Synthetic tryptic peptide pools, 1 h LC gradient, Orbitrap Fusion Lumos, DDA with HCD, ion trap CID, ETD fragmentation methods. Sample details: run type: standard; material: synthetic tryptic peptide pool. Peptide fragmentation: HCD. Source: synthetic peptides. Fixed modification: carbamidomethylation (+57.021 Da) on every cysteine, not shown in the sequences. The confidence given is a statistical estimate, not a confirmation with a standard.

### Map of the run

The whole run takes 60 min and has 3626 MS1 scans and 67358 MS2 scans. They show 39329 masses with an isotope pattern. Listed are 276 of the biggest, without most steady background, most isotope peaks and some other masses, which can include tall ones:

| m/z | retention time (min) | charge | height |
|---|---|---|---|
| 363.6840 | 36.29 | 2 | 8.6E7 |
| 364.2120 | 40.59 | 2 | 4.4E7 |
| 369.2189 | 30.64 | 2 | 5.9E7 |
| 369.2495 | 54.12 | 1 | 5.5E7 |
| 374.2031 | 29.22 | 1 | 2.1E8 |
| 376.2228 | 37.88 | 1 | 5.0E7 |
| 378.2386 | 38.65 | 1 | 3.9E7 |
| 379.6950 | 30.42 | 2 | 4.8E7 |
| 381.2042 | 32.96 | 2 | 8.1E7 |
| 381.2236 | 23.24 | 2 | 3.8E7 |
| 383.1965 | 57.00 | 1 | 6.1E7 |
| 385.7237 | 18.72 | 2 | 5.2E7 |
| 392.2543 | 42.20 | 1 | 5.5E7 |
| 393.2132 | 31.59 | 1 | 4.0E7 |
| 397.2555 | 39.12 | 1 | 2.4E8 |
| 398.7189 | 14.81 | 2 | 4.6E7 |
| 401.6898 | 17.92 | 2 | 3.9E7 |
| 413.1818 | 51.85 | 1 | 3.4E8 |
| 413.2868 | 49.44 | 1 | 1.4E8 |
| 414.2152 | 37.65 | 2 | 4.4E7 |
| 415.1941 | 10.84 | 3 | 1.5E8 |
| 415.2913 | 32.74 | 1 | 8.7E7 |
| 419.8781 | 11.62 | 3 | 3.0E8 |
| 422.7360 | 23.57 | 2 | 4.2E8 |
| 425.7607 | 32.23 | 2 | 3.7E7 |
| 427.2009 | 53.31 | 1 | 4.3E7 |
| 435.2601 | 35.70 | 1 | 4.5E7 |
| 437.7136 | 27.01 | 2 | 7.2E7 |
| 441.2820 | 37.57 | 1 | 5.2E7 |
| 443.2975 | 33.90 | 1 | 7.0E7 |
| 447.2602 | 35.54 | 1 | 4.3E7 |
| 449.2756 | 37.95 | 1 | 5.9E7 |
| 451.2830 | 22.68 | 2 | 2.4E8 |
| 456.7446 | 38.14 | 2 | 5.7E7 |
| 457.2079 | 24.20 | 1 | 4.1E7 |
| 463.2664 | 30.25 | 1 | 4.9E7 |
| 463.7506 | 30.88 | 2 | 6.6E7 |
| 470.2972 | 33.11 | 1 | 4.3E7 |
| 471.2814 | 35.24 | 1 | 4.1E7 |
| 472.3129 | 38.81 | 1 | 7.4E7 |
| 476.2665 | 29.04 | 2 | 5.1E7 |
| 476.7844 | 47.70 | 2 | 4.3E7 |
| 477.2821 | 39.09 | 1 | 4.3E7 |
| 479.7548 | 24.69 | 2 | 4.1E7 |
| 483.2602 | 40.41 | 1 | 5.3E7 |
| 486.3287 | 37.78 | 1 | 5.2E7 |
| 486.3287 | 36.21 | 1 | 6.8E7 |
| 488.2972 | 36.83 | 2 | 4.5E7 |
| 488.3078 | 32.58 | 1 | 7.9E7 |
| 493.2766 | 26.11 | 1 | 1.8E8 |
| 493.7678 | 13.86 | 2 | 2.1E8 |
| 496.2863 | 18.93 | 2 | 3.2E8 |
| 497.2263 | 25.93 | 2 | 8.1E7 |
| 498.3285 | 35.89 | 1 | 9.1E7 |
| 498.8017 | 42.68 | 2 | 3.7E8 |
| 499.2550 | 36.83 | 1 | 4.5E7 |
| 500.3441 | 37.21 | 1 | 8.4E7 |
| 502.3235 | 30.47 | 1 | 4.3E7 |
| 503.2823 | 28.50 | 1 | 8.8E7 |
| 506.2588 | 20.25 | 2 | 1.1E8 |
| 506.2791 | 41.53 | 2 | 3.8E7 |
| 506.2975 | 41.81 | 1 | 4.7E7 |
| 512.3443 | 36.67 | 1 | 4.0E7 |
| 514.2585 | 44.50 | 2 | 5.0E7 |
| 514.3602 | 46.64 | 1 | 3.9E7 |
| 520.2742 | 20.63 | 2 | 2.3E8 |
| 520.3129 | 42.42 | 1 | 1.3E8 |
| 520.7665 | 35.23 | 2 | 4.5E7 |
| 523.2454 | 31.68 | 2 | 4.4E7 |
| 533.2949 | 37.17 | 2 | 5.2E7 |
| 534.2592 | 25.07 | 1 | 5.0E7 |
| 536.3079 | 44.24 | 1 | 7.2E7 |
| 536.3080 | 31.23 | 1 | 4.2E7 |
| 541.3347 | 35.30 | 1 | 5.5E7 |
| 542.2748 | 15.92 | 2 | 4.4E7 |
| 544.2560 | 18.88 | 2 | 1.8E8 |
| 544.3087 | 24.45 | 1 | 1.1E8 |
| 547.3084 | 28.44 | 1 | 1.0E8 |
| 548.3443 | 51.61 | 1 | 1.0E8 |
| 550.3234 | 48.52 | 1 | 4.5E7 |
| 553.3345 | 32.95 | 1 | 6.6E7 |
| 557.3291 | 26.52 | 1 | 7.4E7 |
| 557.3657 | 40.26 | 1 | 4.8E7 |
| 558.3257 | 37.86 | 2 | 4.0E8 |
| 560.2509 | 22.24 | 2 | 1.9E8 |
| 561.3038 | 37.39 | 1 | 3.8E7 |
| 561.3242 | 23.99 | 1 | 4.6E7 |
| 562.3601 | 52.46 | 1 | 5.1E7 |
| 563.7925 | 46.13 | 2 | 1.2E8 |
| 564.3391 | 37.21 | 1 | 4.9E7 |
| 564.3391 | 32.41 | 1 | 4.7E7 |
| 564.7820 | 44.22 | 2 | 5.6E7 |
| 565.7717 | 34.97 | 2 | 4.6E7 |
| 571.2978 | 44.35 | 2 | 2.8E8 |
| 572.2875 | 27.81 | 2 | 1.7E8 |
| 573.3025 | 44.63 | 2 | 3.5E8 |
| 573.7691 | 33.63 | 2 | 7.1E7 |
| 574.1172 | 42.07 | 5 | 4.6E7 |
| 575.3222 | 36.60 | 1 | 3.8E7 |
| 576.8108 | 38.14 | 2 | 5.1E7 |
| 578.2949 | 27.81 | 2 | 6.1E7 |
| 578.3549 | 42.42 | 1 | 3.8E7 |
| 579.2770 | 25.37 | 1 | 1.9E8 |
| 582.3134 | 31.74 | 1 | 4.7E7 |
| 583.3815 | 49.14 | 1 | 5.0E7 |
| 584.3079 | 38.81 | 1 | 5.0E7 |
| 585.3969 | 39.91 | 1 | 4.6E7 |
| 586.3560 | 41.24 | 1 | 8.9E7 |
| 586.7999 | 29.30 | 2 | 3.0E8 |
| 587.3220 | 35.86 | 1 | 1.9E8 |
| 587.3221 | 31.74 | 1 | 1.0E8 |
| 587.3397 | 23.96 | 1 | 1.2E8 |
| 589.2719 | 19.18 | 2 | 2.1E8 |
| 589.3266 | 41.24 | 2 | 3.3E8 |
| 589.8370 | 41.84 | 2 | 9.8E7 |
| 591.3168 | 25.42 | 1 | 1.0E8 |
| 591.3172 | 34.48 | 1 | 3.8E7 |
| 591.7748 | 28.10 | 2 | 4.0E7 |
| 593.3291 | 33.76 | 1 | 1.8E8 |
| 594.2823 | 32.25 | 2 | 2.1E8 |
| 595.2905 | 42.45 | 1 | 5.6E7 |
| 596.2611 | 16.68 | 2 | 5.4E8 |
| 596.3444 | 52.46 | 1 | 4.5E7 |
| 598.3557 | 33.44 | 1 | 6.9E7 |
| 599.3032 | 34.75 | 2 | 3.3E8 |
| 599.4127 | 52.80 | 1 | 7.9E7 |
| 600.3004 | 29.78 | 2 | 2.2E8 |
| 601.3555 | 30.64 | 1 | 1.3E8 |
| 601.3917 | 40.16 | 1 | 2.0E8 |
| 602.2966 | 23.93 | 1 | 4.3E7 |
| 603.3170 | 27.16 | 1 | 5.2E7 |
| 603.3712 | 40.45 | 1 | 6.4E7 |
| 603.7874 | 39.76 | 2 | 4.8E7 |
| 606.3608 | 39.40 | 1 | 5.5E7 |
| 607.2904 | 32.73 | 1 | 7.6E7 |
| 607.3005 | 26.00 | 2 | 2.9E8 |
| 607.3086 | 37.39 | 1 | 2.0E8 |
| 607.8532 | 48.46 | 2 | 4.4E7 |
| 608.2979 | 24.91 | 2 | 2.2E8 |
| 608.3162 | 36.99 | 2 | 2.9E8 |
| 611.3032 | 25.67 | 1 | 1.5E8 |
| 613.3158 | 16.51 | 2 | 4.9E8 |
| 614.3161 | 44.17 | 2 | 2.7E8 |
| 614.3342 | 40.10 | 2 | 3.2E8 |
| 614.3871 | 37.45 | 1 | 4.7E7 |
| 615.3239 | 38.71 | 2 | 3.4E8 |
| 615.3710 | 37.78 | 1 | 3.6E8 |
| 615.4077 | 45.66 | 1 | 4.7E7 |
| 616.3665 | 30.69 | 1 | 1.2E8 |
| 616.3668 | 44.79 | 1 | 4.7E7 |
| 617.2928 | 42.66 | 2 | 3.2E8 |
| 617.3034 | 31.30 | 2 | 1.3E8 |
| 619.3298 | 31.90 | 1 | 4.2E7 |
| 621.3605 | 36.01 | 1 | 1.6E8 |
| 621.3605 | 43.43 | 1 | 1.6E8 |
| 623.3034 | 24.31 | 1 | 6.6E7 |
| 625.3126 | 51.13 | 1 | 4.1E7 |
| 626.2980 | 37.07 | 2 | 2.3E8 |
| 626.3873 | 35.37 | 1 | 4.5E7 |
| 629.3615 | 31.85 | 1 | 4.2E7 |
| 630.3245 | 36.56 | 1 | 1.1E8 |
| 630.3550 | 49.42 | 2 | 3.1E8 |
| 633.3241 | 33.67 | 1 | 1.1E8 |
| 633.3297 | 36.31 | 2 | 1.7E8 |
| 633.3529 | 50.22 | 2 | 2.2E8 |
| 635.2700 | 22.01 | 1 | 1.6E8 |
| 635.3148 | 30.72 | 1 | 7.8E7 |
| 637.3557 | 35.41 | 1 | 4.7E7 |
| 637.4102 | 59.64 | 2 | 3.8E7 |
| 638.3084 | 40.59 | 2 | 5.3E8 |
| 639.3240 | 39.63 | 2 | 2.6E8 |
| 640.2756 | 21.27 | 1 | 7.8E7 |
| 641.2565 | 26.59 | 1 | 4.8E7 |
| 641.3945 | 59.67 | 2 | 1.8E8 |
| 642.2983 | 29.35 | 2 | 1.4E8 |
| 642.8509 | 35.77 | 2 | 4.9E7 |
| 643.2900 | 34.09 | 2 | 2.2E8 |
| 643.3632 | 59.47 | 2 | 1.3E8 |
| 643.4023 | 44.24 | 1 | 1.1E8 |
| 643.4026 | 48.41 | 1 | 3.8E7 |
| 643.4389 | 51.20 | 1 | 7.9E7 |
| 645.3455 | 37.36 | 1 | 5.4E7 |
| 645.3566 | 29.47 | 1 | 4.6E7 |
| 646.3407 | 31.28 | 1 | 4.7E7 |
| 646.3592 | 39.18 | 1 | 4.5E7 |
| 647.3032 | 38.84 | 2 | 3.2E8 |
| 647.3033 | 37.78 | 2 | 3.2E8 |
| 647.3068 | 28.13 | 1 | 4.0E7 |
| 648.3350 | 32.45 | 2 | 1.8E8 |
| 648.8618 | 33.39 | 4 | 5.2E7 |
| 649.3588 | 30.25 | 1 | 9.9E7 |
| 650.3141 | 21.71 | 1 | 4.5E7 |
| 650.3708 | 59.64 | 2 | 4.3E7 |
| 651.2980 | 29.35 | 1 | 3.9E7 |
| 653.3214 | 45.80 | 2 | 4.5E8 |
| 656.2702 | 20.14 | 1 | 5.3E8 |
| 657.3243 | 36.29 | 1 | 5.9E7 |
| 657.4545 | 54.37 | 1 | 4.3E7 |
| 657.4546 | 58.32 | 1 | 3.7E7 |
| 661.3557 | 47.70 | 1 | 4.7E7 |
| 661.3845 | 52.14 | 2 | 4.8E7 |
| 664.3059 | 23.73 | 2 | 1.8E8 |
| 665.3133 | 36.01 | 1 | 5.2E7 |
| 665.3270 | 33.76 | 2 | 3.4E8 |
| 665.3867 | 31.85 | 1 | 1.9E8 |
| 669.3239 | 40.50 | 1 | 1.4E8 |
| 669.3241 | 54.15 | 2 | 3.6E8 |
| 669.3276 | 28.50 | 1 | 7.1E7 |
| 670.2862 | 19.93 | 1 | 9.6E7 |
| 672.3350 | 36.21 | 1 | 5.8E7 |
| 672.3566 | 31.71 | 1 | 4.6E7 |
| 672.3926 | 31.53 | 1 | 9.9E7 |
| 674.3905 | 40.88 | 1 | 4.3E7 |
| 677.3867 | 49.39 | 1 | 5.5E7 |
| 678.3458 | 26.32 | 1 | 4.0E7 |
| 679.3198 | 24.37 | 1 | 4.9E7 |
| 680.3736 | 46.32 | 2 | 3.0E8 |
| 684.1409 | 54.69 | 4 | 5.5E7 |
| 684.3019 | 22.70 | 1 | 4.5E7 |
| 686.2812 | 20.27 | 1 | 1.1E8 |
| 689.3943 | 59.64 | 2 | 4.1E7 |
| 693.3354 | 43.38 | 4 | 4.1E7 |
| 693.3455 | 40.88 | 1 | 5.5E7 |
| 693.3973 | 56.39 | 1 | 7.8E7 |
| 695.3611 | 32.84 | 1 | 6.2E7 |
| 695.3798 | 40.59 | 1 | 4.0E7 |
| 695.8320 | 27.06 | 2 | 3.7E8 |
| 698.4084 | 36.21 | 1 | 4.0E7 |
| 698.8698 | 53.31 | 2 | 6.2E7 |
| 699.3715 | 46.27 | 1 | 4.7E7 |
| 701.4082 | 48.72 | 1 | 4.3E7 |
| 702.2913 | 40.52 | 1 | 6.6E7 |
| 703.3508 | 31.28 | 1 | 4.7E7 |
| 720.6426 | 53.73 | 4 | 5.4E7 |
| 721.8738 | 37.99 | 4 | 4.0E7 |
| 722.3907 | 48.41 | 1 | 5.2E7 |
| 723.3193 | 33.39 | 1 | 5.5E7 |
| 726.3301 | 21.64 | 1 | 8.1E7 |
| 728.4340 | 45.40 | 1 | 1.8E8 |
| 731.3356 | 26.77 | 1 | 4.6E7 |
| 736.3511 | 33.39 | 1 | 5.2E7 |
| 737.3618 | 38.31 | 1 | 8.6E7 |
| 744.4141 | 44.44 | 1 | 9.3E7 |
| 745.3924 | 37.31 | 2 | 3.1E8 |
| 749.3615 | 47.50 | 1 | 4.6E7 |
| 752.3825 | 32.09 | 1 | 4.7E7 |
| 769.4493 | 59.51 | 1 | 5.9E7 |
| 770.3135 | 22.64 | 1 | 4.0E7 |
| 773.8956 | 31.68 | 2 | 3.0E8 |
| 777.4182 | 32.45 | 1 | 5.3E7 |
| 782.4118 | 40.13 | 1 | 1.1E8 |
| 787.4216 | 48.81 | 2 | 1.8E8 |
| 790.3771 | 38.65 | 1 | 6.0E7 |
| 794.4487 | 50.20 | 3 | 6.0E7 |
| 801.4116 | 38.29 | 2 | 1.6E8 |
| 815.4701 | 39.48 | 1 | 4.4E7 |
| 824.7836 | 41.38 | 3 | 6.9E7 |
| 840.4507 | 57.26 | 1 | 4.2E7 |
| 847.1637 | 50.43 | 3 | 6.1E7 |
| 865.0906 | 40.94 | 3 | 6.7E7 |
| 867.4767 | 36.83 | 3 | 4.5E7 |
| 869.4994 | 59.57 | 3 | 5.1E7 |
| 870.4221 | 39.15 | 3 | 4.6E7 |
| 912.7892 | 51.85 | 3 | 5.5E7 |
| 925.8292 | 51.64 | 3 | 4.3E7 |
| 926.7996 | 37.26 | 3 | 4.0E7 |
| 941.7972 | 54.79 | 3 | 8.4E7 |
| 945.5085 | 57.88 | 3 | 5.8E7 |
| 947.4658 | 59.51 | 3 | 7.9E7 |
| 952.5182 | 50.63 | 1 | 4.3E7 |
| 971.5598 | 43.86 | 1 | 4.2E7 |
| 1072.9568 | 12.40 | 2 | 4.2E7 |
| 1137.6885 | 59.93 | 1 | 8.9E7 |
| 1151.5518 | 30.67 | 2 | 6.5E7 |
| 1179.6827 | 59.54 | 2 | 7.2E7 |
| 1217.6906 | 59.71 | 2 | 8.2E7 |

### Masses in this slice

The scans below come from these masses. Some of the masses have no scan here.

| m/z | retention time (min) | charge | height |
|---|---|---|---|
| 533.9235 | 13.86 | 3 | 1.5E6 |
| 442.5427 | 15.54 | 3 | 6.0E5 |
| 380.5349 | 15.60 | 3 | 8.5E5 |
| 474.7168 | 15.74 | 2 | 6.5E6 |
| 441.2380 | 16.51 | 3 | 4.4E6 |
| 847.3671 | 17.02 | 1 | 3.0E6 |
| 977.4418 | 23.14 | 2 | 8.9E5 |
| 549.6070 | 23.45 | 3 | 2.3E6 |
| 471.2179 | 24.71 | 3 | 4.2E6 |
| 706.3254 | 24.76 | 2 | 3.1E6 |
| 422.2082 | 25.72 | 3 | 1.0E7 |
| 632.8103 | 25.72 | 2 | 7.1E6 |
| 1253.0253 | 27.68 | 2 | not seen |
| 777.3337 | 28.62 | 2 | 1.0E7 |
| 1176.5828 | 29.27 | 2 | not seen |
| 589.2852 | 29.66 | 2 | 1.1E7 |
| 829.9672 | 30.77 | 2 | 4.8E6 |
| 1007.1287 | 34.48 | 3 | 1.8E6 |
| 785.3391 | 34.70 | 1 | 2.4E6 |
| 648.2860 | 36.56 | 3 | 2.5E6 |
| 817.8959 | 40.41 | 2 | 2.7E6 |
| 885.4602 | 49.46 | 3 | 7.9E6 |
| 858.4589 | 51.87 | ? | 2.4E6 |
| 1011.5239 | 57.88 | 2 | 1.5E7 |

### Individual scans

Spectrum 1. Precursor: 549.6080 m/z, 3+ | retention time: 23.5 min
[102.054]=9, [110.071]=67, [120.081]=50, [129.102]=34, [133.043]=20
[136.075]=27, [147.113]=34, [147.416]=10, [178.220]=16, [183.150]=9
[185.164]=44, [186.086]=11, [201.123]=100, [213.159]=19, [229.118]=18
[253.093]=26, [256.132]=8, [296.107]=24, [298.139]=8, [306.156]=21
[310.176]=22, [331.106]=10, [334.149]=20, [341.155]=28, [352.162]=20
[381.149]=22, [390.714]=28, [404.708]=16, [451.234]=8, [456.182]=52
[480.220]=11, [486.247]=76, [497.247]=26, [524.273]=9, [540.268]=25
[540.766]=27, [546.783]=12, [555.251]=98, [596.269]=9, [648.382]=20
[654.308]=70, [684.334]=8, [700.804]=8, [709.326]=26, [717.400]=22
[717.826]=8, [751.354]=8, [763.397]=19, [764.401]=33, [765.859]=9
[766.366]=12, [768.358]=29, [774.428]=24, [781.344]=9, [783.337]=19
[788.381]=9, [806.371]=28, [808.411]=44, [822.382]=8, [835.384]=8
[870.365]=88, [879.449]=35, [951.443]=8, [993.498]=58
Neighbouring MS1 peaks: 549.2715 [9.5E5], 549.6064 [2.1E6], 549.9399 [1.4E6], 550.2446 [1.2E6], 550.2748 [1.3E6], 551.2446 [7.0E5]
First choice: VLIHAGGCANVVDHQG (0.99)
Ion assignments:
341.155: y3
456.182: y4
555.251: y5
768.358: y7
717.826: y14 2+
213.159: b2
648.382: b7
808.411: b8
404.708: b8 2+
879.449: b9
993.498: b10
497.247: b10 2+
546.783: b11 2+
186.086: y2-H2O
765.859: y15-NH3 2+
185.164: a2
253.093: int. DH
352.162: int. VDH
381.149: int. DHQ
451.234: int. VVDH
480.220: int. VDHQ
110.071: immonium H
133.043: immonium C(cam)
766.366: y15-NH3 2+ isotope

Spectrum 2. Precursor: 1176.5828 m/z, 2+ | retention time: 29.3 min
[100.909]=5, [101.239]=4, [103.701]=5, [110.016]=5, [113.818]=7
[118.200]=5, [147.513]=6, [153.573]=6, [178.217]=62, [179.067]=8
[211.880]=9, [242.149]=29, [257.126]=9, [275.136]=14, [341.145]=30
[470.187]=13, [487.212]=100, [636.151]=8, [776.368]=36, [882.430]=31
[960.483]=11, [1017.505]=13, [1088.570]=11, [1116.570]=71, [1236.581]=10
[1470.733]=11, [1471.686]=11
First choice: AAVVPQEHQGVPQEPQGLPDQQ (0.90)
Ion assignments:
275.136: y2
487.212: y4
882.430: y8
1236.581: y11
242.149: b3
960.483: b9
1017.505: b10
1116.570: b11
1470.733: b14
257.126: y2-H2O
470.187: y4-NH3
1088.570: a11
341.145: int. PDQ

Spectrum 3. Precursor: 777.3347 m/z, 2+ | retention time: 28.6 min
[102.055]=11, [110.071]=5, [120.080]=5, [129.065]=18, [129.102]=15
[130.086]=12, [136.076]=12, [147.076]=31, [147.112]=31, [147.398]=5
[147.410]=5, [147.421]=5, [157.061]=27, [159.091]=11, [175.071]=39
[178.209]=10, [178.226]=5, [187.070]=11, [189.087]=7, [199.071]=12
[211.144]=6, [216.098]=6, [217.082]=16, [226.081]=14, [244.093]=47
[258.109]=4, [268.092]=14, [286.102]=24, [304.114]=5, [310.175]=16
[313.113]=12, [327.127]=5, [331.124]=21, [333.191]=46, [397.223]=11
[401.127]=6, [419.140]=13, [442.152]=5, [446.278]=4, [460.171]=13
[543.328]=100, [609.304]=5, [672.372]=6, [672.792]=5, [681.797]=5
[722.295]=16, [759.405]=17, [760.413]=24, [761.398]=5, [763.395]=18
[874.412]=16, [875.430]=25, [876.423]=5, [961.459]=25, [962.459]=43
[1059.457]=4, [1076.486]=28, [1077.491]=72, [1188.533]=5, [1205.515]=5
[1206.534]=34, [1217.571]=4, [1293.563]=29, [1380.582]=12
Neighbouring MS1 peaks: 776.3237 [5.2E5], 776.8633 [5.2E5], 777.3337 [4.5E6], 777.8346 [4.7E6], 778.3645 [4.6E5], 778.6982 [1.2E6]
First choice: SSSSEDSDSEPLWK (0.99)
Ion assignments:
147.112: y1
333.191: y2
446.278: y3
543.328: y4
672.372: y5
759.405: y6
961.459: y8
1076.486: y9
1205.515: y10
175.071: b2
129.102: y1-H2O
130.086: y1-NH3
1059.457: y9-NH3
681.797: y12-NH3 2+
157.061: b2-H2O
244.093: b3-H2O
331.124: b4-H2O
460.171: b5-H2O
147.076: a2
189.087: int. SE-CO
199.071: int. SE-H2O
211.144: int. PL
217.082: int. SE
286.102: int. SSE-H2O
304.114: int. SSE
397.223: int. PLW
419.140: int. SSED
102.055: immonium E
159.091: immonium W

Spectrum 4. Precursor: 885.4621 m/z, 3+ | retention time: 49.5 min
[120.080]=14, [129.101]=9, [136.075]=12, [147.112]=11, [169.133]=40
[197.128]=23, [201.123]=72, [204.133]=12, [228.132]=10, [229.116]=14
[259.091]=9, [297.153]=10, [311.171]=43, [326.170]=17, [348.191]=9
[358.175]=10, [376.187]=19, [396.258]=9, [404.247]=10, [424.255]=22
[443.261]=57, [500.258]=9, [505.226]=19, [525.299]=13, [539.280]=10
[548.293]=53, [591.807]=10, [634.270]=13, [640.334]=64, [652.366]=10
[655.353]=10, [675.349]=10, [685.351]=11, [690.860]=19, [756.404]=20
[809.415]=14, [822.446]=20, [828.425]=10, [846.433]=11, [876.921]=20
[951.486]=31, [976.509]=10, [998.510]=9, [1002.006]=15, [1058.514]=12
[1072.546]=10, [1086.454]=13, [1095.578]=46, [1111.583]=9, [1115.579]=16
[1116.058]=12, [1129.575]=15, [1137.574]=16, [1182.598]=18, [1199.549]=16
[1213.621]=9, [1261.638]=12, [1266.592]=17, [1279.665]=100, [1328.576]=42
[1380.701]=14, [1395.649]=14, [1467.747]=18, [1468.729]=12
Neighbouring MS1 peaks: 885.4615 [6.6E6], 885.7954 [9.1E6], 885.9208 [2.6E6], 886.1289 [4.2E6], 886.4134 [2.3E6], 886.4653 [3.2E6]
First choice: DLPVNLTSFSLSTPSPLETNHSLGK (0.99)
Ion assignments:
147.112: y1
204.133: y2
404.247: y4
655.353: y6
756.404: y7
998.510: y9
1095.578: y10
548.293: y10 2+
1182.598: y11
591.807: y11 2+
1279.665: y12
640.334: y12 2+
1380.701: y13
690.860: y13 2+
1467.747: y14
951.486: y18 2+
1002.006: y19 2+
1115.579: y21 2+
1213.621: y23 2+
809.415: y23 3+
229.116: b2
326.170: b3
539.280: b5
652.366: b6
129.101: y1-H2O
1261.638: y12-H2O
822.446: b8-H2O
201.123: a2
169.133: int. PV-CO
197.128: int. PV
228.132: int. NL
311.171: int. PVN
348.191: int. FSL
424.255: int. LPVN
525.299: int. PVNLT
120.080: immonium F
1468.729: y14 isotope

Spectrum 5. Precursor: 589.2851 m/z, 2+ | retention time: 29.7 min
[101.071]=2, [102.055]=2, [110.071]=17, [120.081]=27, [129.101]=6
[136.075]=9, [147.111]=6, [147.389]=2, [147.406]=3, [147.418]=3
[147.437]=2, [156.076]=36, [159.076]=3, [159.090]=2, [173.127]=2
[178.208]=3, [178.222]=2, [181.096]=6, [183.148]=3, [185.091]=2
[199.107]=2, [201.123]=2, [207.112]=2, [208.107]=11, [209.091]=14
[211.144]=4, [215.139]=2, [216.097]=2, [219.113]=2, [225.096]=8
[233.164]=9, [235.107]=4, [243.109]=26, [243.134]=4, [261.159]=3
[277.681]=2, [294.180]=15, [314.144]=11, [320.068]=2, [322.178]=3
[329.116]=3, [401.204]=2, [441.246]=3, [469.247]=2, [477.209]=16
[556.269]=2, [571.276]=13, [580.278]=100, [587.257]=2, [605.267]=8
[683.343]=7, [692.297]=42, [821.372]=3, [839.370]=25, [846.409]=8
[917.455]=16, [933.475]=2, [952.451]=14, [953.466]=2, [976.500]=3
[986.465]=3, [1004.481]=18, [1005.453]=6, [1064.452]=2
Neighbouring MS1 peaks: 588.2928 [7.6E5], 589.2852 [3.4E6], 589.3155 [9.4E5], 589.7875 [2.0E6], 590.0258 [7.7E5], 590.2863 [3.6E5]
First choice: QPIFSQYASH (0.99)
Ion assignments:
156.076: y1
243.109: y2
314.144: y3
477.209: y4
605.267: y5
692.297: y6
839.370: y7
952.451: y8
225.096: y2-H2O
587.257: y5-H2O
208.107: b2-H2O
209.091: b2-NH3
322.178: b3-NH3
469.247: b4-NH3
683.343: b6-H2O
846.409: b7-H2O
917.455: b8-H2O
1004.481: b9-H2O
101.071: a1
580.278: precursor-H2O 2+
159.076: int. AS
183.148: int. PI-CO
207.112: int. FS-CO
211.144: int. PI
216.097: int. SQ
233.164: int. IF-CO
235.107: int. FS
261.159: int. IF
110.071: immonium H
120.081: immonium F
136.075: immonium Y
953.466: y8 isotope

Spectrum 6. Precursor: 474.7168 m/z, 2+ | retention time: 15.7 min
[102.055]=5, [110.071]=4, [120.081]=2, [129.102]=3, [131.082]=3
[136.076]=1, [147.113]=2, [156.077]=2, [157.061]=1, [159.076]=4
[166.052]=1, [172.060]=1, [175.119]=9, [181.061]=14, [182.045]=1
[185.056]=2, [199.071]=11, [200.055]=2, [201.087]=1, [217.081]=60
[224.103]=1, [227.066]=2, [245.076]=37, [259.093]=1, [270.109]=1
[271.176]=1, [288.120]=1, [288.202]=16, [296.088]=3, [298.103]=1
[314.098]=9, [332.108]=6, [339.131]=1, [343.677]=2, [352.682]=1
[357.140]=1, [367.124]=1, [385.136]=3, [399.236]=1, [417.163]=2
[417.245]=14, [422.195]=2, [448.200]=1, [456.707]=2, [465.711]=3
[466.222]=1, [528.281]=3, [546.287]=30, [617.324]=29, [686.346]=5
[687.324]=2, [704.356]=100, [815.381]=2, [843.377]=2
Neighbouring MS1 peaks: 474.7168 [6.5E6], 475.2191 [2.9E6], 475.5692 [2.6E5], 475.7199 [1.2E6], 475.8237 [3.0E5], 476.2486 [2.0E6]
First choice: DESAEEIR (0.99)
Ion assignments:
175.119: y1
288.202: y2
417.245: y3
546.287: y4
617.324: y5
704.356: y6
352.682: y6 2+
245.076: b2
332.108: b3
271.176: y2-NH3
399.236: y3-H2O
528.281: y4-H2O
686.346: y6-H2O
687.324: y6-NH3
343.677: y6-H2O 2+
815.381: y7-H2O
227.066: b2-H2O
314.098: b3-H2O
385.136: b4-H2O
217.081: a2
465.711: precursor-H2O 2+
131.082: int. SA-CO
159.076: int. SA
201.087: int. AE
259.093: int. EE
270.109: int. ESA-H2O
288.120: int. ESA
417.163: int. ESAE
102.055: immonium E

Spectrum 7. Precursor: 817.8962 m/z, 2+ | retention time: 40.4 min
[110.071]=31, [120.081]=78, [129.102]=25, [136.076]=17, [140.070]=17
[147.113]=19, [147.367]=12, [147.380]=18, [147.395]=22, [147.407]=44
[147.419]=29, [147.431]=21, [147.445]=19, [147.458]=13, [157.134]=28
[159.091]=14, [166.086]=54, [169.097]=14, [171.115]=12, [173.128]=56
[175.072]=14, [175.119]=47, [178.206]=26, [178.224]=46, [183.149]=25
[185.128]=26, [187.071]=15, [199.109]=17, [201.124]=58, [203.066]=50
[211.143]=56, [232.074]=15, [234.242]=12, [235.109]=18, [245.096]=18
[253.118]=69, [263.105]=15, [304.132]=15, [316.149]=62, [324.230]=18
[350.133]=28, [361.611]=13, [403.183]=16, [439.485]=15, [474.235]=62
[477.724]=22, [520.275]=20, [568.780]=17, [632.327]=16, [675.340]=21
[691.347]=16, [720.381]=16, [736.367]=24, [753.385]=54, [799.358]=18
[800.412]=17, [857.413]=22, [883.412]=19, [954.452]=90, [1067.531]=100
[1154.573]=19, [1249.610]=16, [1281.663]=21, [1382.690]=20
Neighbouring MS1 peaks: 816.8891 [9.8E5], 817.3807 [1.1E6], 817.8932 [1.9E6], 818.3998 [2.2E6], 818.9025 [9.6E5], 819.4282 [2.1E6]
First choice: ALGTAAHNM[Oxidation]AISLDSF (0.99)
Ion assignments:
166.086: y1
253.118: y2
185.128: b2
736.367: b8
883.412: b9
954.452: b10
477.724: b10 2+
1067.531: b11
1154.573: b12
1382.690: b14
235.109: y2-H2O
350.133: y3-H2O
568.780: b12-H2O 2+
1249.610: b13-H2O
157.134: a2
316.149: int. SLD
403.183: int. SLDS
110.071: immonium H
120.081: immonium F

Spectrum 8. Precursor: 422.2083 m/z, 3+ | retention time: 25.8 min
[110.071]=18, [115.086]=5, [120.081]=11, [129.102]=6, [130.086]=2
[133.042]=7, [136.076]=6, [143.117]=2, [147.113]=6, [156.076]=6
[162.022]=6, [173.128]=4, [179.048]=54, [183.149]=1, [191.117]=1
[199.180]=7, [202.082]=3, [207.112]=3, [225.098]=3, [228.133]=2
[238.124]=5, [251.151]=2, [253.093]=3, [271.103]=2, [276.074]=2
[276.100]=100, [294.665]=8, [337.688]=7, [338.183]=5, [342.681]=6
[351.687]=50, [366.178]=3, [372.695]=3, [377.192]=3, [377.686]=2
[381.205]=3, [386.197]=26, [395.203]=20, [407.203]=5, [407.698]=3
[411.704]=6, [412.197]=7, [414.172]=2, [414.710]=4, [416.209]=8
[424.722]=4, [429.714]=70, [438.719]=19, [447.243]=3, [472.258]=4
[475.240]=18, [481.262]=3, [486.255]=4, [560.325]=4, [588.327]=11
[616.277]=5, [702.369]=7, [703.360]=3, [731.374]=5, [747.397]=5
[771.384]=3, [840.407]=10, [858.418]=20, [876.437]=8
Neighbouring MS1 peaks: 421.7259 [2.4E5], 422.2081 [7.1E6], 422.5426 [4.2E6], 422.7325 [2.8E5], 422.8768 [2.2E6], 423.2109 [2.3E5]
First choice: HSLHLNSSIPC (0.99)
Ion assignments:
179.048: y1
276.100: y2
225.098: b2
338.183: b3
475.240: b4
238.124: b4 2+
588.327: b5
294.665: b5 2+
702.369: b6
351.687: b6 2+
395.203: b7 2+
876.437: b8
438.719: b8 2+
342.681: b6-H2O 2+
771.384: b7-H2O
386.197: b7-H2O 2+
858.418: b8-H2O
429.714: b8-H2O 2+
486.255: b9-H2O 2+
447.243: a4
560.325: a5
202.082: int. NS
228.133: int. LN
251.151: int. LH
110.071: immonium H
133.042: immonium C(cam)

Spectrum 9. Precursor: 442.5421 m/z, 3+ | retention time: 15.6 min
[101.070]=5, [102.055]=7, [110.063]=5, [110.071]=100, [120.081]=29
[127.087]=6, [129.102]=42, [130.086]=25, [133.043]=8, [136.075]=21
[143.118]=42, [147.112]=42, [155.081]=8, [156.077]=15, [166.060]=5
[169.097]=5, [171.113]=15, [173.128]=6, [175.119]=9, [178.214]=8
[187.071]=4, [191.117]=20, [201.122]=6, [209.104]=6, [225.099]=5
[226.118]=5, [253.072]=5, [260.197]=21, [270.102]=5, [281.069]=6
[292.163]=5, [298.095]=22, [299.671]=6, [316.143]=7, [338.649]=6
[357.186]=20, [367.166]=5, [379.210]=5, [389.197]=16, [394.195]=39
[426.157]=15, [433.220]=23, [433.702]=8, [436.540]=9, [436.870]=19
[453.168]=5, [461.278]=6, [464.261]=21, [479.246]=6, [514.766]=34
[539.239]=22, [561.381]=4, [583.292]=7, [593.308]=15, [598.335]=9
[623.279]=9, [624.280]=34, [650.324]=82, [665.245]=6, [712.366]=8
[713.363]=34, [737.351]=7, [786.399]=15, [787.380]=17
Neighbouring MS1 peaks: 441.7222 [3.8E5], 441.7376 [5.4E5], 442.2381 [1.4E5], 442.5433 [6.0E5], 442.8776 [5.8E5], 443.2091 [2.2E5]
First choice: CHAGIHGEAFAR (0.99)
Ion assignments:
175.119: y1
464.261: y4
593.308: y5
650.324: y6
787.380: y7
394.195: y7 2+
479.246: y9 2+
514.766: y10 2+
583.292: y11 2+
389.197: y11 3+
298.095: b2
426.157: b4
539.239: b5
338.649: b6 2+
367.166: b7 2+
133.043: a1
270.102: a2
436.540: precursor-H2O 3+
436.870: precursor-NH3 3+
143.118: int. GI-CO
171.113: int. GI
187.071: int. GE
209.104: int. HA
379.210: int. HAGI
102.055: immonium E
110.071: immonium H
120.081: immonium F

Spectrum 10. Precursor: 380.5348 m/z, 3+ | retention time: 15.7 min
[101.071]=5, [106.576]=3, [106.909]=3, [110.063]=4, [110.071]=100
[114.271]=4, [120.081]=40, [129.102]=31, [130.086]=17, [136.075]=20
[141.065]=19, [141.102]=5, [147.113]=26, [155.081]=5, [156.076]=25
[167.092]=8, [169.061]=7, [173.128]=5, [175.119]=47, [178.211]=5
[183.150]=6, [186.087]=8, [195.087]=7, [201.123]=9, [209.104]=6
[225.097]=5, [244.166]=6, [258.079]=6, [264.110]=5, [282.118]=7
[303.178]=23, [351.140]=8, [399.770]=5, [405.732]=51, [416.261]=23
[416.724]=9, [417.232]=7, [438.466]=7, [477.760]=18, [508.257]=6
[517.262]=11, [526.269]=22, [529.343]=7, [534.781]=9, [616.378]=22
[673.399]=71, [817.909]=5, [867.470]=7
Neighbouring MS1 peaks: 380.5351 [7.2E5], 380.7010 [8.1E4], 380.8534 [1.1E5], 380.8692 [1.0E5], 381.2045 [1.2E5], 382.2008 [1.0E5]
First choice: ANSGHGSLLQR (0.99)
Ion assignments:
175.119: y1
303.178: y2
416.261: y3
529.343: y4
616.378: y5
673.399: y6
405.732: y7 2+
477.760: y9 2+
534.781: y10 2+
186.087: b2
526.269: y10-NH3 2+
169.061: b2-NH3
225.097: b5-H2O 2+
167.092: int. GH-CO
173.128: int. SL-CO
195.087: int. GH
201.123: int. SL
264.110: int. SGH-H2O
282.118: int. SGH
101.071: immonium Q
110.071: immonium H

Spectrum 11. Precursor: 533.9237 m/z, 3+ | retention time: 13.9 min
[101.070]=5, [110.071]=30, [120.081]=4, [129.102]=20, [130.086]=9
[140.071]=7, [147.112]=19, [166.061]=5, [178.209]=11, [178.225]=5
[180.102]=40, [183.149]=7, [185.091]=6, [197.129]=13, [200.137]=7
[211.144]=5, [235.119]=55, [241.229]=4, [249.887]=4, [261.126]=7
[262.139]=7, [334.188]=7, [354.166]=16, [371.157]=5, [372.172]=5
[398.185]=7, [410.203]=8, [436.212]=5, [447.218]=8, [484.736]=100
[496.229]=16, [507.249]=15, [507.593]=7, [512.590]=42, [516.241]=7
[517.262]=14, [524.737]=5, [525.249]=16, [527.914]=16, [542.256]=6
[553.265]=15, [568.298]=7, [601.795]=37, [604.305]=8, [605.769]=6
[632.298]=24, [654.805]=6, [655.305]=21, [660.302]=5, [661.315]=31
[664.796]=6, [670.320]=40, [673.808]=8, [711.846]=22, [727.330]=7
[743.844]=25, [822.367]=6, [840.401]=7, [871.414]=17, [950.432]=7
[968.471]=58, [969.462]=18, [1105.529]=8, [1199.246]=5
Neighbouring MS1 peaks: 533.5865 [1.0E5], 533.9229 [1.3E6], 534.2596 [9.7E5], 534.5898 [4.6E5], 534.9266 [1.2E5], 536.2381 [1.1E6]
First choice: IM[Oxidation]HPHPPQEPSADK (0.99)
Ion assignments:
147.112: y1
262.139: y2
517.262: y5
871.414: y8
436.212: y8 2+
968.471: y9
484.736: y9 2+
1105.529: y10
553.265: y10 2+
601.795: y11 2+
670.320: y12 2+
447.218: y12 3+
743.844: y13 2+
496.229: y13 3+
261.126: b2
398.185: b3
632.298: b5
542.256: b9 2+
727.330: b13 2+
129.102: y1-H2O
130.086: y1-NH3
711.846: y13-CH4SO 2+
197.129: b2-CH4SO
334.188: b3-CH4SO
568.298: b5-CH4SO
604.305: a5
512.590: precursor-CH4SO 3+
527.914: precursor-H2O 3+
185.091: int. PS
235.119: int. HP
371.157: int. PSAD
372.172: int. HPH
101.070: immonium Q
110.071: immonium H
969.462: y9 isotope

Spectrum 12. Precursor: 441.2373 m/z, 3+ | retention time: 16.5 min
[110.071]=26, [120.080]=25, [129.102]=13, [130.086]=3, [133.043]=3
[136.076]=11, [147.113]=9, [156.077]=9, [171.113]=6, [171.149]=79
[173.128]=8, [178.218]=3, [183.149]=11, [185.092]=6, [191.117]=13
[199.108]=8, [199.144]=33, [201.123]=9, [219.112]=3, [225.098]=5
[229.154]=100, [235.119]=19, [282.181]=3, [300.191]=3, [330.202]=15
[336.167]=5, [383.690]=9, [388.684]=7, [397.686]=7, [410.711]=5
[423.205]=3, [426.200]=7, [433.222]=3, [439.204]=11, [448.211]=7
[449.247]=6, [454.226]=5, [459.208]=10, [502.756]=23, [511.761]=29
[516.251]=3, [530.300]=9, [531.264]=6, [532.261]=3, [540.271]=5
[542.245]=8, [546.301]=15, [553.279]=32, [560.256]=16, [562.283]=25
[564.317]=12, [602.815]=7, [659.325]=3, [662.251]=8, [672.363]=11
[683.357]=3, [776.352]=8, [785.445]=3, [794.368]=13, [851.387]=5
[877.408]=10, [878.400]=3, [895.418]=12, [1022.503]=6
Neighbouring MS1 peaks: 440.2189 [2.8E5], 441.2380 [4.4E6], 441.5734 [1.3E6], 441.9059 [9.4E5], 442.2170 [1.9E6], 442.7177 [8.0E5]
First choice: VVTPSHHPHTPL (0.85)
Ion assignments:
229.154: y2
330.202: y3
564.317: y5
511.761: y9 2+
562.283: y10 2+
199.144: b2
300.191: b3
449.247: y4-H2O
546.301: y5-H2O
683.357: y6-H2O
410.711: y7-H2O 2+
454.226: y8-H2O 2+
502.756: y9-H2O 2+
553.279: y10-H2O 2+
602.815: y11-H2O 2+
282.181: b3-H2O
171.149: a2
171.113: int. TP-CO
173.128: int. VT-CO
185.092: int. PS
199.108: int. TP
201.123: int. VT
225.098: int. SH
235.119: int. HP
336.167: int. PHT
433.222: int. PHTP
459.208: int. PSHH
110.071: immonium H

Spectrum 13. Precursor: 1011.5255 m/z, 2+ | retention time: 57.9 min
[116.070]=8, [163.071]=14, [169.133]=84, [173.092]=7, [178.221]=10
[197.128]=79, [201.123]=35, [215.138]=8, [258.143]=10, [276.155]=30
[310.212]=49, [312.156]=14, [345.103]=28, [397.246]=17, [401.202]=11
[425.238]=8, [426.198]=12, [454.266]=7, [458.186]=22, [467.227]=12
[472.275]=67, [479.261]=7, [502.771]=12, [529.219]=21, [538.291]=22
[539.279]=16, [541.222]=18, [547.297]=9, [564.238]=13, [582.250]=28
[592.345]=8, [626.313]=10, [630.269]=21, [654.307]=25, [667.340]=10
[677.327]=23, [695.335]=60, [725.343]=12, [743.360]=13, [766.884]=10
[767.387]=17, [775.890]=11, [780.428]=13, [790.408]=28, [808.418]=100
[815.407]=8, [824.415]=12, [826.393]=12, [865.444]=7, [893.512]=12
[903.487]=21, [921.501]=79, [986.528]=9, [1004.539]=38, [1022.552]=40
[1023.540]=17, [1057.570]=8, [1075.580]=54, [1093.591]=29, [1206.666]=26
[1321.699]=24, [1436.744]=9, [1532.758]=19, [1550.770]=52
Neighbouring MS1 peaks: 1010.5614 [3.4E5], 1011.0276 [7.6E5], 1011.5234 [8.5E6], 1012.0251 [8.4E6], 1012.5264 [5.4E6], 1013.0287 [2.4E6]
First choice: ETVHDLLLTALDGGDPVLSG (0.99)
Ion assignments:
163.071: y2
276.155: y3
472.275: y5
467.227: b4
582.250: b5
695.335: b6
808.418: b7
921.501: b8
1022.552: b9
1093.591: b10
547.297: b10 2+
1206.666: b11
1321.699: b12
1550.770: b15
775.890: b15 2+
824.415: b16 2+
258.143: y3-H2O
454.266: y5-H2O
626.313: y7-H2O
312.156: b3-H2O
564.238: b5-H2O
677.327: b6-H2O
790.408: b7-H2O
903.487: b8-H2O
1004.539: b9-H2O
1075.580: b10-H2O
538.291: b10-H2O 2+
1532.758: b15-H2O
766.884: b15-H2O 2+
815.407: b16-H2O 2+
667.340: a6
780.428: a7
893.512: a8
169.133: int. PV-CO
173.092: int. TA
197.128: int. PV
201.123: int. TV
215.138: int. LT
310.212: int. PVL
345.103: int. DGGD
397.246: int. PVLS
401.202: int. TALD
425.238: int. DPVL
479.261: int. HDLL
767.387: b15-H2O 2+ isotope
1023.540: b9 isotope

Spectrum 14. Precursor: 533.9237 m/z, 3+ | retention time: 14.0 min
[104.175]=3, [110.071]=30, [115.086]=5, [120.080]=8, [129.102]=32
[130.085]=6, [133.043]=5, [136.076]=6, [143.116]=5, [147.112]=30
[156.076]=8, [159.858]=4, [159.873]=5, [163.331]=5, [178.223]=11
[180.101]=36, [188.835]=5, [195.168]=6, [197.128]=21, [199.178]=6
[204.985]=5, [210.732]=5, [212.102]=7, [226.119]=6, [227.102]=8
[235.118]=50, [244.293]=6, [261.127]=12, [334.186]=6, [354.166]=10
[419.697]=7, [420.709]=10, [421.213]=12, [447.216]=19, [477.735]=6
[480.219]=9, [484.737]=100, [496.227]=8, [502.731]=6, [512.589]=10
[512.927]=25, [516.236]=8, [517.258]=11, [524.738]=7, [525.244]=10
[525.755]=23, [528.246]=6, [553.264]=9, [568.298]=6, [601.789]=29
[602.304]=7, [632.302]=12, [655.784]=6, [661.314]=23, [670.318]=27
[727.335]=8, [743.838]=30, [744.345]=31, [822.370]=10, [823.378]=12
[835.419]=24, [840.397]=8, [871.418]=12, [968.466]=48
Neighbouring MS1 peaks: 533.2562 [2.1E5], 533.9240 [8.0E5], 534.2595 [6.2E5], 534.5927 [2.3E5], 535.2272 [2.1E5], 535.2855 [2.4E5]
The same precursor as scan 11 and at about the same time. The peaks in common include scan 11's y9, y9 2+, y10 2+, y11 2+, y12 2+, y12 3+, y13 2+ and y13 3+.
First choice: IM[Oxidation]HPHPPQEPSADK (0.99)
Ion assignments:
147.112: y1
517.258: y5
871.418: y8
968.466: y9
484.737: y9 2+
553.264: y10 2+
601.789: y11 2+
670.318: y12 2+
447.216: y12 3+
743.838: y13 2+
496.227: y13 3+
261.127: b2
632.302: b5
477.735: b8 2+
727.335: b13 2+
129.102: y1-H2O
130.085: y1-NH3
197.128: b2-CH4SO
334.186: b3-CH4SO
568.298: b5-CH4SO
661.314: b12-NH3 2+
512.589: precursor-CH4SO 3+
528.246: precursor-NH3 3+
226.119: int. PQ
227.102: int. EP
235.118: int. HP
110.071: immonium H
744.345: y13 2+ isotope

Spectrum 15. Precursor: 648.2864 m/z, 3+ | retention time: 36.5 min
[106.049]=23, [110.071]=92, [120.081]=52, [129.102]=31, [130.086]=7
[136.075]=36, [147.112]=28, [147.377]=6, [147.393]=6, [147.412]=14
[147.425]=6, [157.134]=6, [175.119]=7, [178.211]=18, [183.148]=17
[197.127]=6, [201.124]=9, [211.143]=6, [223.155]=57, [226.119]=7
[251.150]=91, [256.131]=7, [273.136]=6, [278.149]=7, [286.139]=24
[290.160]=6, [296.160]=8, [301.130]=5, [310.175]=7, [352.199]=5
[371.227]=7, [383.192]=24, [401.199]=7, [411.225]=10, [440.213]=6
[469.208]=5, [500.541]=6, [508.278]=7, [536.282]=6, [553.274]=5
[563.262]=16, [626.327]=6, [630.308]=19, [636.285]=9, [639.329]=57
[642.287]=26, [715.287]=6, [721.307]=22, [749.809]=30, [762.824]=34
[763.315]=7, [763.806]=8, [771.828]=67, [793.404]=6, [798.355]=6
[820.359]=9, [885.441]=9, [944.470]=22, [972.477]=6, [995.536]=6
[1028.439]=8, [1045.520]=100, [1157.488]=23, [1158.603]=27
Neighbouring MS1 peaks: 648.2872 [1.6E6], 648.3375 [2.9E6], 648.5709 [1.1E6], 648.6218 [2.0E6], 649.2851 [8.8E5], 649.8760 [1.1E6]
First choice: LGDIHFDDDEHFTPPTS (0.99)
Ion assignments:
106.049: y1
401.199: y4
286.139: b3
536.282: b5
798.355: b7
1028.439: b9
1157.488: b10
721.307: b12 2+
771.828: b13 2+
820.359: b14 2+
383.192: y4-H2O
763.806: y13-H2O 2+
762.824: b13-H2O 2+
642.287: precursor-H2O 3+
278.149: int. TPP-H2O
296.160: int. TPP
110.071: immonium H
120.081: immonium F
763.315: b13-H2O 2+ isotope

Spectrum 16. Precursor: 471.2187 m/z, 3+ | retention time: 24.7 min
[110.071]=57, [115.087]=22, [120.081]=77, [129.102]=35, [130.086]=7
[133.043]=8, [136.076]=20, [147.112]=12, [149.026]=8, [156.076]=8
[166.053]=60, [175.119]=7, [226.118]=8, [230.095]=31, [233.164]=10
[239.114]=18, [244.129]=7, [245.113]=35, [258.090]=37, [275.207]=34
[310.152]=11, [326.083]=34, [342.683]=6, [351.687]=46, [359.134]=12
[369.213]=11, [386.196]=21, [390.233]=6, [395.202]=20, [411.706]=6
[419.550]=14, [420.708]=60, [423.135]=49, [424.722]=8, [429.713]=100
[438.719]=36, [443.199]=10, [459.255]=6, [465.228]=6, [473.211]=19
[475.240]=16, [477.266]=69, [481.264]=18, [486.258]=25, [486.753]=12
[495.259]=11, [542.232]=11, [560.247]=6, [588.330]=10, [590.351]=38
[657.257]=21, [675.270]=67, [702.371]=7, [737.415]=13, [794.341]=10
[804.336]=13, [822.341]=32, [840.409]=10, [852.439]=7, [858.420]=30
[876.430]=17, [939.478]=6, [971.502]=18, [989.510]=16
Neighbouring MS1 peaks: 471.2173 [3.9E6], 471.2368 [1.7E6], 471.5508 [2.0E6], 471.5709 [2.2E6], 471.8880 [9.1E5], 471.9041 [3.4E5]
Relative to scan 8, this peptide measures about 147.03 Da heavier. The peaks in common include that scan's b4, b5, b6, b6 2+, b7 2+, b8 and b8 2+. Moved by the same mass: scan 8's y1 to 326.083 (y2 here), y2 to 423.135 (y3 here).
First choice: HSLHLNSSIPCM[Oxidation] (0.99)
Ion assignments:
166.053: y1
326.083: y2
423.135: y3
475.240: b4
588.330: b5
702.371: b6
351.687: b6 2+
395.202: b7 2+
876.430: b8
438.719: b8 2+
989.510: b9
495.259: b9 2+
359.134: y3-CH4SO
342.683: b6-H2O 2+
386.196: b7-H2O 2+
858.420: b8-H2O
429.713: b8-H2O 2+
971.502: b9-H2O
486.258: b9-H2O 2+
230.095: int. PC-CO
258.090: int. PC
110.071: immonium H
133.043: immonium C(cam)
486.753: b9-H2O 2+ isotope

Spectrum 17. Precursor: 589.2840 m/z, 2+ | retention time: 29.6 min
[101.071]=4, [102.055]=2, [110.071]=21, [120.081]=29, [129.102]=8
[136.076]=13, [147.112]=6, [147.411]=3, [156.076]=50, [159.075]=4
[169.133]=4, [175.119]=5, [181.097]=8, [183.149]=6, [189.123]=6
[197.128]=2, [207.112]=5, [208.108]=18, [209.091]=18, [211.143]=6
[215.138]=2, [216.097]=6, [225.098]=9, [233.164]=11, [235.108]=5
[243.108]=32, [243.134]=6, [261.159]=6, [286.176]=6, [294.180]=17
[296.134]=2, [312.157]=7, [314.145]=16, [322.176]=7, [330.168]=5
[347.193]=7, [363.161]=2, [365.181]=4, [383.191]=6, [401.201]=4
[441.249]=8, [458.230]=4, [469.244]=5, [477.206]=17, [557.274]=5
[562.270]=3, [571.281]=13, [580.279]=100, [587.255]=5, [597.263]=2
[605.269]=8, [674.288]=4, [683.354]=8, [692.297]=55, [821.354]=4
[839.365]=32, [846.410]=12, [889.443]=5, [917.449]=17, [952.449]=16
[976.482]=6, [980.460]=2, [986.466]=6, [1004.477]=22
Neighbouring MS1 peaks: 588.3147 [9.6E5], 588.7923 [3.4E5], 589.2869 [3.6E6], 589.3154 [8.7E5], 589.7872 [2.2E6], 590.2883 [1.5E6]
The same precursor as scan 5 and at about the same time. Shared peaks include scan 5's y1, y2, y3, y4, y5, y6, y7 and y8.
First choice: QPIFSQYASH (0.99)
Ion assignments:
156.076: y1
243.108: y2
314.145: y3
477.206: y4
605.269: y5
692.297: y6
839.365: y7
952.449: y8
225.098: y2-H2O
296.134: y3-H2O
587.255: y5-H2O
674.288: y6-H2O
821.354: y7-H2O
208.108: b2-H2O
209.091: b2-NH3
322.176: b3-NH3
469.244: b4-NH3
683.354: b6-H2O
846.410: b7-H2O
917.449: b8-H2O
1004.477: b9-H2O
101.071: a1
580.279: precursor-H2O 2+
159.075: int. AS
183.149: int. PI-CO
207.112: int. FS-CO
211.143: int. PI
216.097: int. SQ
233.164: int. IF-CO
235.108: int. FS
261.159: int. IF
363.161: int. FSQ
110.071: immonium H
120.081: immonium F
136.076: immonium Y

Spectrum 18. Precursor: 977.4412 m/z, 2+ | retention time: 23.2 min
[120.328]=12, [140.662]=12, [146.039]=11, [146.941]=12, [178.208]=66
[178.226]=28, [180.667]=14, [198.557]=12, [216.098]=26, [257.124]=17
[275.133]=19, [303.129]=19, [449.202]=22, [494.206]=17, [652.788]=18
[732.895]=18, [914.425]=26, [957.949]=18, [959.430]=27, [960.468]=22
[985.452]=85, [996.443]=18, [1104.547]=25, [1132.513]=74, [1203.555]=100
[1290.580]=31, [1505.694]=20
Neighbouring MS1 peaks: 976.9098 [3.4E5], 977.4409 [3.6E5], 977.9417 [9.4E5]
First choice: LQREEEEAFASSQSSQGA (0.90)
Ion assignments:
275.133: y3
449.202: y5
914.425: b7
985.452: b8
1132.513: b9
1203.555: b10
1290.580: b11
1505.694: b13
257.124: y3-H2O
216.098: int. SQ
303.129: int. SSQ

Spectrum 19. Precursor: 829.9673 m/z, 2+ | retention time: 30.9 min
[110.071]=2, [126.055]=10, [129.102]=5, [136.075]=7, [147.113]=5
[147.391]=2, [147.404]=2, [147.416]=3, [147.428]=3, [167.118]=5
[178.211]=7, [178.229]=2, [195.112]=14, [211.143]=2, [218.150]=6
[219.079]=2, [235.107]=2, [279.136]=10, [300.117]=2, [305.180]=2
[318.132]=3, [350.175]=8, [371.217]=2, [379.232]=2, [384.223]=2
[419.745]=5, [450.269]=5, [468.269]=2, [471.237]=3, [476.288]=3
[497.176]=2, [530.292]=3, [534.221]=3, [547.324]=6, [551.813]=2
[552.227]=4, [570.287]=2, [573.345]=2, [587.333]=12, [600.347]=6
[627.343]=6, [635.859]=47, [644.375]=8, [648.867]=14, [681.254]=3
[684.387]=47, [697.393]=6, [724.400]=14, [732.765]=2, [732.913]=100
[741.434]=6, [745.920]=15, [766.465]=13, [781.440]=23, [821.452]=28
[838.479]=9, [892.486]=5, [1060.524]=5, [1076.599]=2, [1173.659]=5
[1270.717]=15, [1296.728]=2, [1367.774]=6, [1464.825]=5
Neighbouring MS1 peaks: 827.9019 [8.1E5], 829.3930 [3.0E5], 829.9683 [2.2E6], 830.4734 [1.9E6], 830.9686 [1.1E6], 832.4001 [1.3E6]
First choice: PPPPPPLAAPPPPGASAK (0.99)
Ion assignments:
147.113: y1
218.150: y2
305.180: y3
530.292: y6
627.343: y7
724.400: y8
821.452: y9
892.486: y10
1076.599: y12
1173.659: y13
587.333: y13 2+
1270.717: y14
635.859: y14 2+
1367.774: y15
684.387: y15 2+
1464.825: y16
732.913: y16 2+
781.440: y17 2+
195.112: b2
838.479: b9
129.102: y1-H2O
167.118: a2
211.143: int. PL
379.232: int. PPLA
450.269: int. PPLAA
476.288: int. PPPLA
547.324: int. PPPLAA
573.345: int. PPPPLA

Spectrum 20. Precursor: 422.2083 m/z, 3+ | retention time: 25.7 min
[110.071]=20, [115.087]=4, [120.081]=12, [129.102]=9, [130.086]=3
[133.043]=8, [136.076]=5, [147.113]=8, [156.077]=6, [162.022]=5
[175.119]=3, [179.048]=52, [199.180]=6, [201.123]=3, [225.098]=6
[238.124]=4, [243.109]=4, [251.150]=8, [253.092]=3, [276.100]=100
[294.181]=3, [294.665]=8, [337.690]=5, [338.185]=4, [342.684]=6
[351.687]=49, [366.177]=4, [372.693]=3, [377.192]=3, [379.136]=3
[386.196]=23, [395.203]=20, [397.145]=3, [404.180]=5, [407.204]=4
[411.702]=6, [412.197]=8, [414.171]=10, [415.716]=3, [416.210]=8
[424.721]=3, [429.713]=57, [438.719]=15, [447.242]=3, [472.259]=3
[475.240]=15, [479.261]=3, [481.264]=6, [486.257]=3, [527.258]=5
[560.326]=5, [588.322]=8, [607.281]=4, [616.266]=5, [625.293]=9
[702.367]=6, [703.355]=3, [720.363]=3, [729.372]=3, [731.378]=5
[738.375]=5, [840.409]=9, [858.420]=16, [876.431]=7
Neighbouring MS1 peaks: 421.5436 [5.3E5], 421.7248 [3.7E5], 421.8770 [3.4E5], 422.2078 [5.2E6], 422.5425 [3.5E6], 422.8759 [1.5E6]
The same precursor as scan 8 and at about the same time. Shared peaks include that scan's b5 2+, b6, b6 2+, b7 2+, b8, b8 2+, y1 and y2.
First choice: HSLHLNSSIPC (0.99)
Ion assignments:
179.048: y1
276.100: y2
225.098: b2
338.185: b3
475.240: b4
238.124: b4 2+
588.322: b5
294.665: b5 2+
702.367: b6
351.687: b6 2+
395.203: b7 2+
876.431: b8
438.719: b8 2+
342.684: b6-H2O 2+
386.196: b7-H2O 2+
858.420: b8-H2O
429.713: b8-H2O 2+
486.257: b9-H2O 2+
447.242: a4
560.326: a5
201.123: int. SL
251.150: int. LH
110.071: immonium H
133.043: immonium C(cam)

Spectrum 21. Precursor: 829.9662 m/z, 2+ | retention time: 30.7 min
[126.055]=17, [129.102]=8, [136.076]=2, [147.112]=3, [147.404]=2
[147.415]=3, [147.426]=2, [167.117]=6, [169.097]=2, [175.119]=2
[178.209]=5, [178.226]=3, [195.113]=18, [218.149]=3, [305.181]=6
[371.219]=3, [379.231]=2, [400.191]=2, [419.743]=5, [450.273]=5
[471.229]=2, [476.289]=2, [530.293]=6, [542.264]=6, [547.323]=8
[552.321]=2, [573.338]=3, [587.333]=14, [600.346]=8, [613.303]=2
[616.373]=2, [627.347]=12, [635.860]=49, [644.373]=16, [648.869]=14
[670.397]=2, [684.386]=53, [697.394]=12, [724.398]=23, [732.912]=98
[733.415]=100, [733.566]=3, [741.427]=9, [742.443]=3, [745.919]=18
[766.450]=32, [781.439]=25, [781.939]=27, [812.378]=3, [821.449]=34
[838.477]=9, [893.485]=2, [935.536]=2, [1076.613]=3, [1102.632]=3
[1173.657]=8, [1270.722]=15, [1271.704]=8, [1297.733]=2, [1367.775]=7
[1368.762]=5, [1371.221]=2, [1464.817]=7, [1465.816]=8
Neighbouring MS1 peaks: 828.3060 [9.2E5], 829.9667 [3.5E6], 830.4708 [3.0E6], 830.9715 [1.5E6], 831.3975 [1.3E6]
The same precursor as scan 19 and at about the same time. Recurring here: scan 19's y13 2+, y14, y14 2+, y15, y15 2+, y16, y16 2+ and y17 2+.
First choice: PPPPPPLAAPPPPGASAK (0.99)
Ion assignments:
147.112: y1
218.149: y2
305.181: y3
530.293: y6
627.347: y7
724.398: y8
821.449: y9
1076.613: y12
1173.657: y13
587.333: y13 2+
1270.722: y14
635.860: y14 2+
1367.775: y15
684.386: y15 2+
1464.817: y16
732.912: y16 2+
781.439: y17 2+
195.113: b2
838.477: b9
935.536: b10
129.102: y1-H2O
167.117: a2
169.097: int. AP
379.231: int. PPLA
450.273: int. PPLAA
476.289: int. PPPLA
547.323: int. PPPLAA
573.338: int. PPPPLA
733.415: y16 2+ isotope
781.939: y17 2+ isotope
1368.762: y15 isotope
1465.816: y16 isotope

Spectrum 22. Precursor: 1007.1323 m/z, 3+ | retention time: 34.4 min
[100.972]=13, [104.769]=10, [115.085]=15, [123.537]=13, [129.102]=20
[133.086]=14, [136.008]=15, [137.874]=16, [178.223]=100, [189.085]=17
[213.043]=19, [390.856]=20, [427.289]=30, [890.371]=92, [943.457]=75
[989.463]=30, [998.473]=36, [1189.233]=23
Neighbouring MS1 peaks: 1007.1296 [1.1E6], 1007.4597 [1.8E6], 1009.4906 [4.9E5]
First choice: no reliable match

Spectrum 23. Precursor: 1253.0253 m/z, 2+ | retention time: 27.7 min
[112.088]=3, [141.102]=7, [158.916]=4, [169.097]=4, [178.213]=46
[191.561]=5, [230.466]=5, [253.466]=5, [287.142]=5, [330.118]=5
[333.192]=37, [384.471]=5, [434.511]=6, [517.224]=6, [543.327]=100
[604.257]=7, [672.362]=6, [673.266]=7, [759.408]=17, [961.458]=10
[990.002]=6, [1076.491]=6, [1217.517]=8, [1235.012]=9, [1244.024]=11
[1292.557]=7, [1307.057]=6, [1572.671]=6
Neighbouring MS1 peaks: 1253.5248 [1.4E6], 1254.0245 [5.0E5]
Relative to scan 3, the neutral mass is about 951.38 Da heavier. The peaks in common include that scan's y2, y4, y5, y6, y8 and y9.
First choice: APSSSSSSSSSSSSSEDSDSEPLWK (0.90)
Ion assignments:
333.192: y2
543.327: y4
672.362: y5
759.408: y6
961.458: y8
1076.491: y9
1292.557: y11
1217.517: y24 2+
169.097: b2
517.224: b6
604.257: b7
673.266: b8-H2O
141.102: a2
1244.024: precursor-H2O 2+

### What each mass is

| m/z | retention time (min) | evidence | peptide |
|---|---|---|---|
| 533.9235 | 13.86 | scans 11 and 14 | IM[Oxidation]HPHPPQEPSADK |
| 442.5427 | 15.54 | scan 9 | CHAGIHGEAFAR |
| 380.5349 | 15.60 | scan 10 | ANSGHGSLLQR |
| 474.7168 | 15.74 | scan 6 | DESAEEIR |
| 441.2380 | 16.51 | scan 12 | VVTPSHHPHTPL |
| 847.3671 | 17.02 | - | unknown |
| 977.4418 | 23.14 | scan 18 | LQREEEEAFASSQSSQGA |
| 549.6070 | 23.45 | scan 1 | VLIHAGGCANVVDHQG |
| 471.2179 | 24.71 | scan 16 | HSLHLNSSIPCM[Oxidation] |
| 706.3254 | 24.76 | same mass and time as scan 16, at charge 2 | HSLHLNSSIPCM[Oxidation] |
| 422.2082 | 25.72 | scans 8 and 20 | HSLHLNSSIPC |
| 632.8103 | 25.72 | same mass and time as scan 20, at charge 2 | HSLHLNSSIPC |
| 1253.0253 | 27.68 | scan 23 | APSSSSSSSSSSSSSEDSDSEPLWK |
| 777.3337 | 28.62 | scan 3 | SSSSEDSDSEPLWK |
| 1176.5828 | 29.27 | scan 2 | AAVVPQEHQGVPQEPQGLPDQQ |
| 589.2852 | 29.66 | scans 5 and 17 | QPIFSQYASH |
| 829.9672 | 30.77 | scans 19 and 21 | PPPPPPLAAPPPPGASAK |
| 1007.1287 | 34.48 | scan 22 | unknown |
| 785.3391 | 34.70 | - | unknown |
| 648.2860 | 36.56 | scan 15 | LGDIHFDDDEHFTPPTS |
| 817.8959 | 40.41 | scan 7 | ALGTAAHNM[Oxidation]AISLDSF |
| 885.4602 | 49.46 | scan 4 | DLPVNLTSFSLSTPSPLETNHSLGK |
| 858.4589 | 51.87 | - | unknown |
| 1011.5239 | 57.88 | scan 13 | ETVHDLLLTALDGGDPVLSG |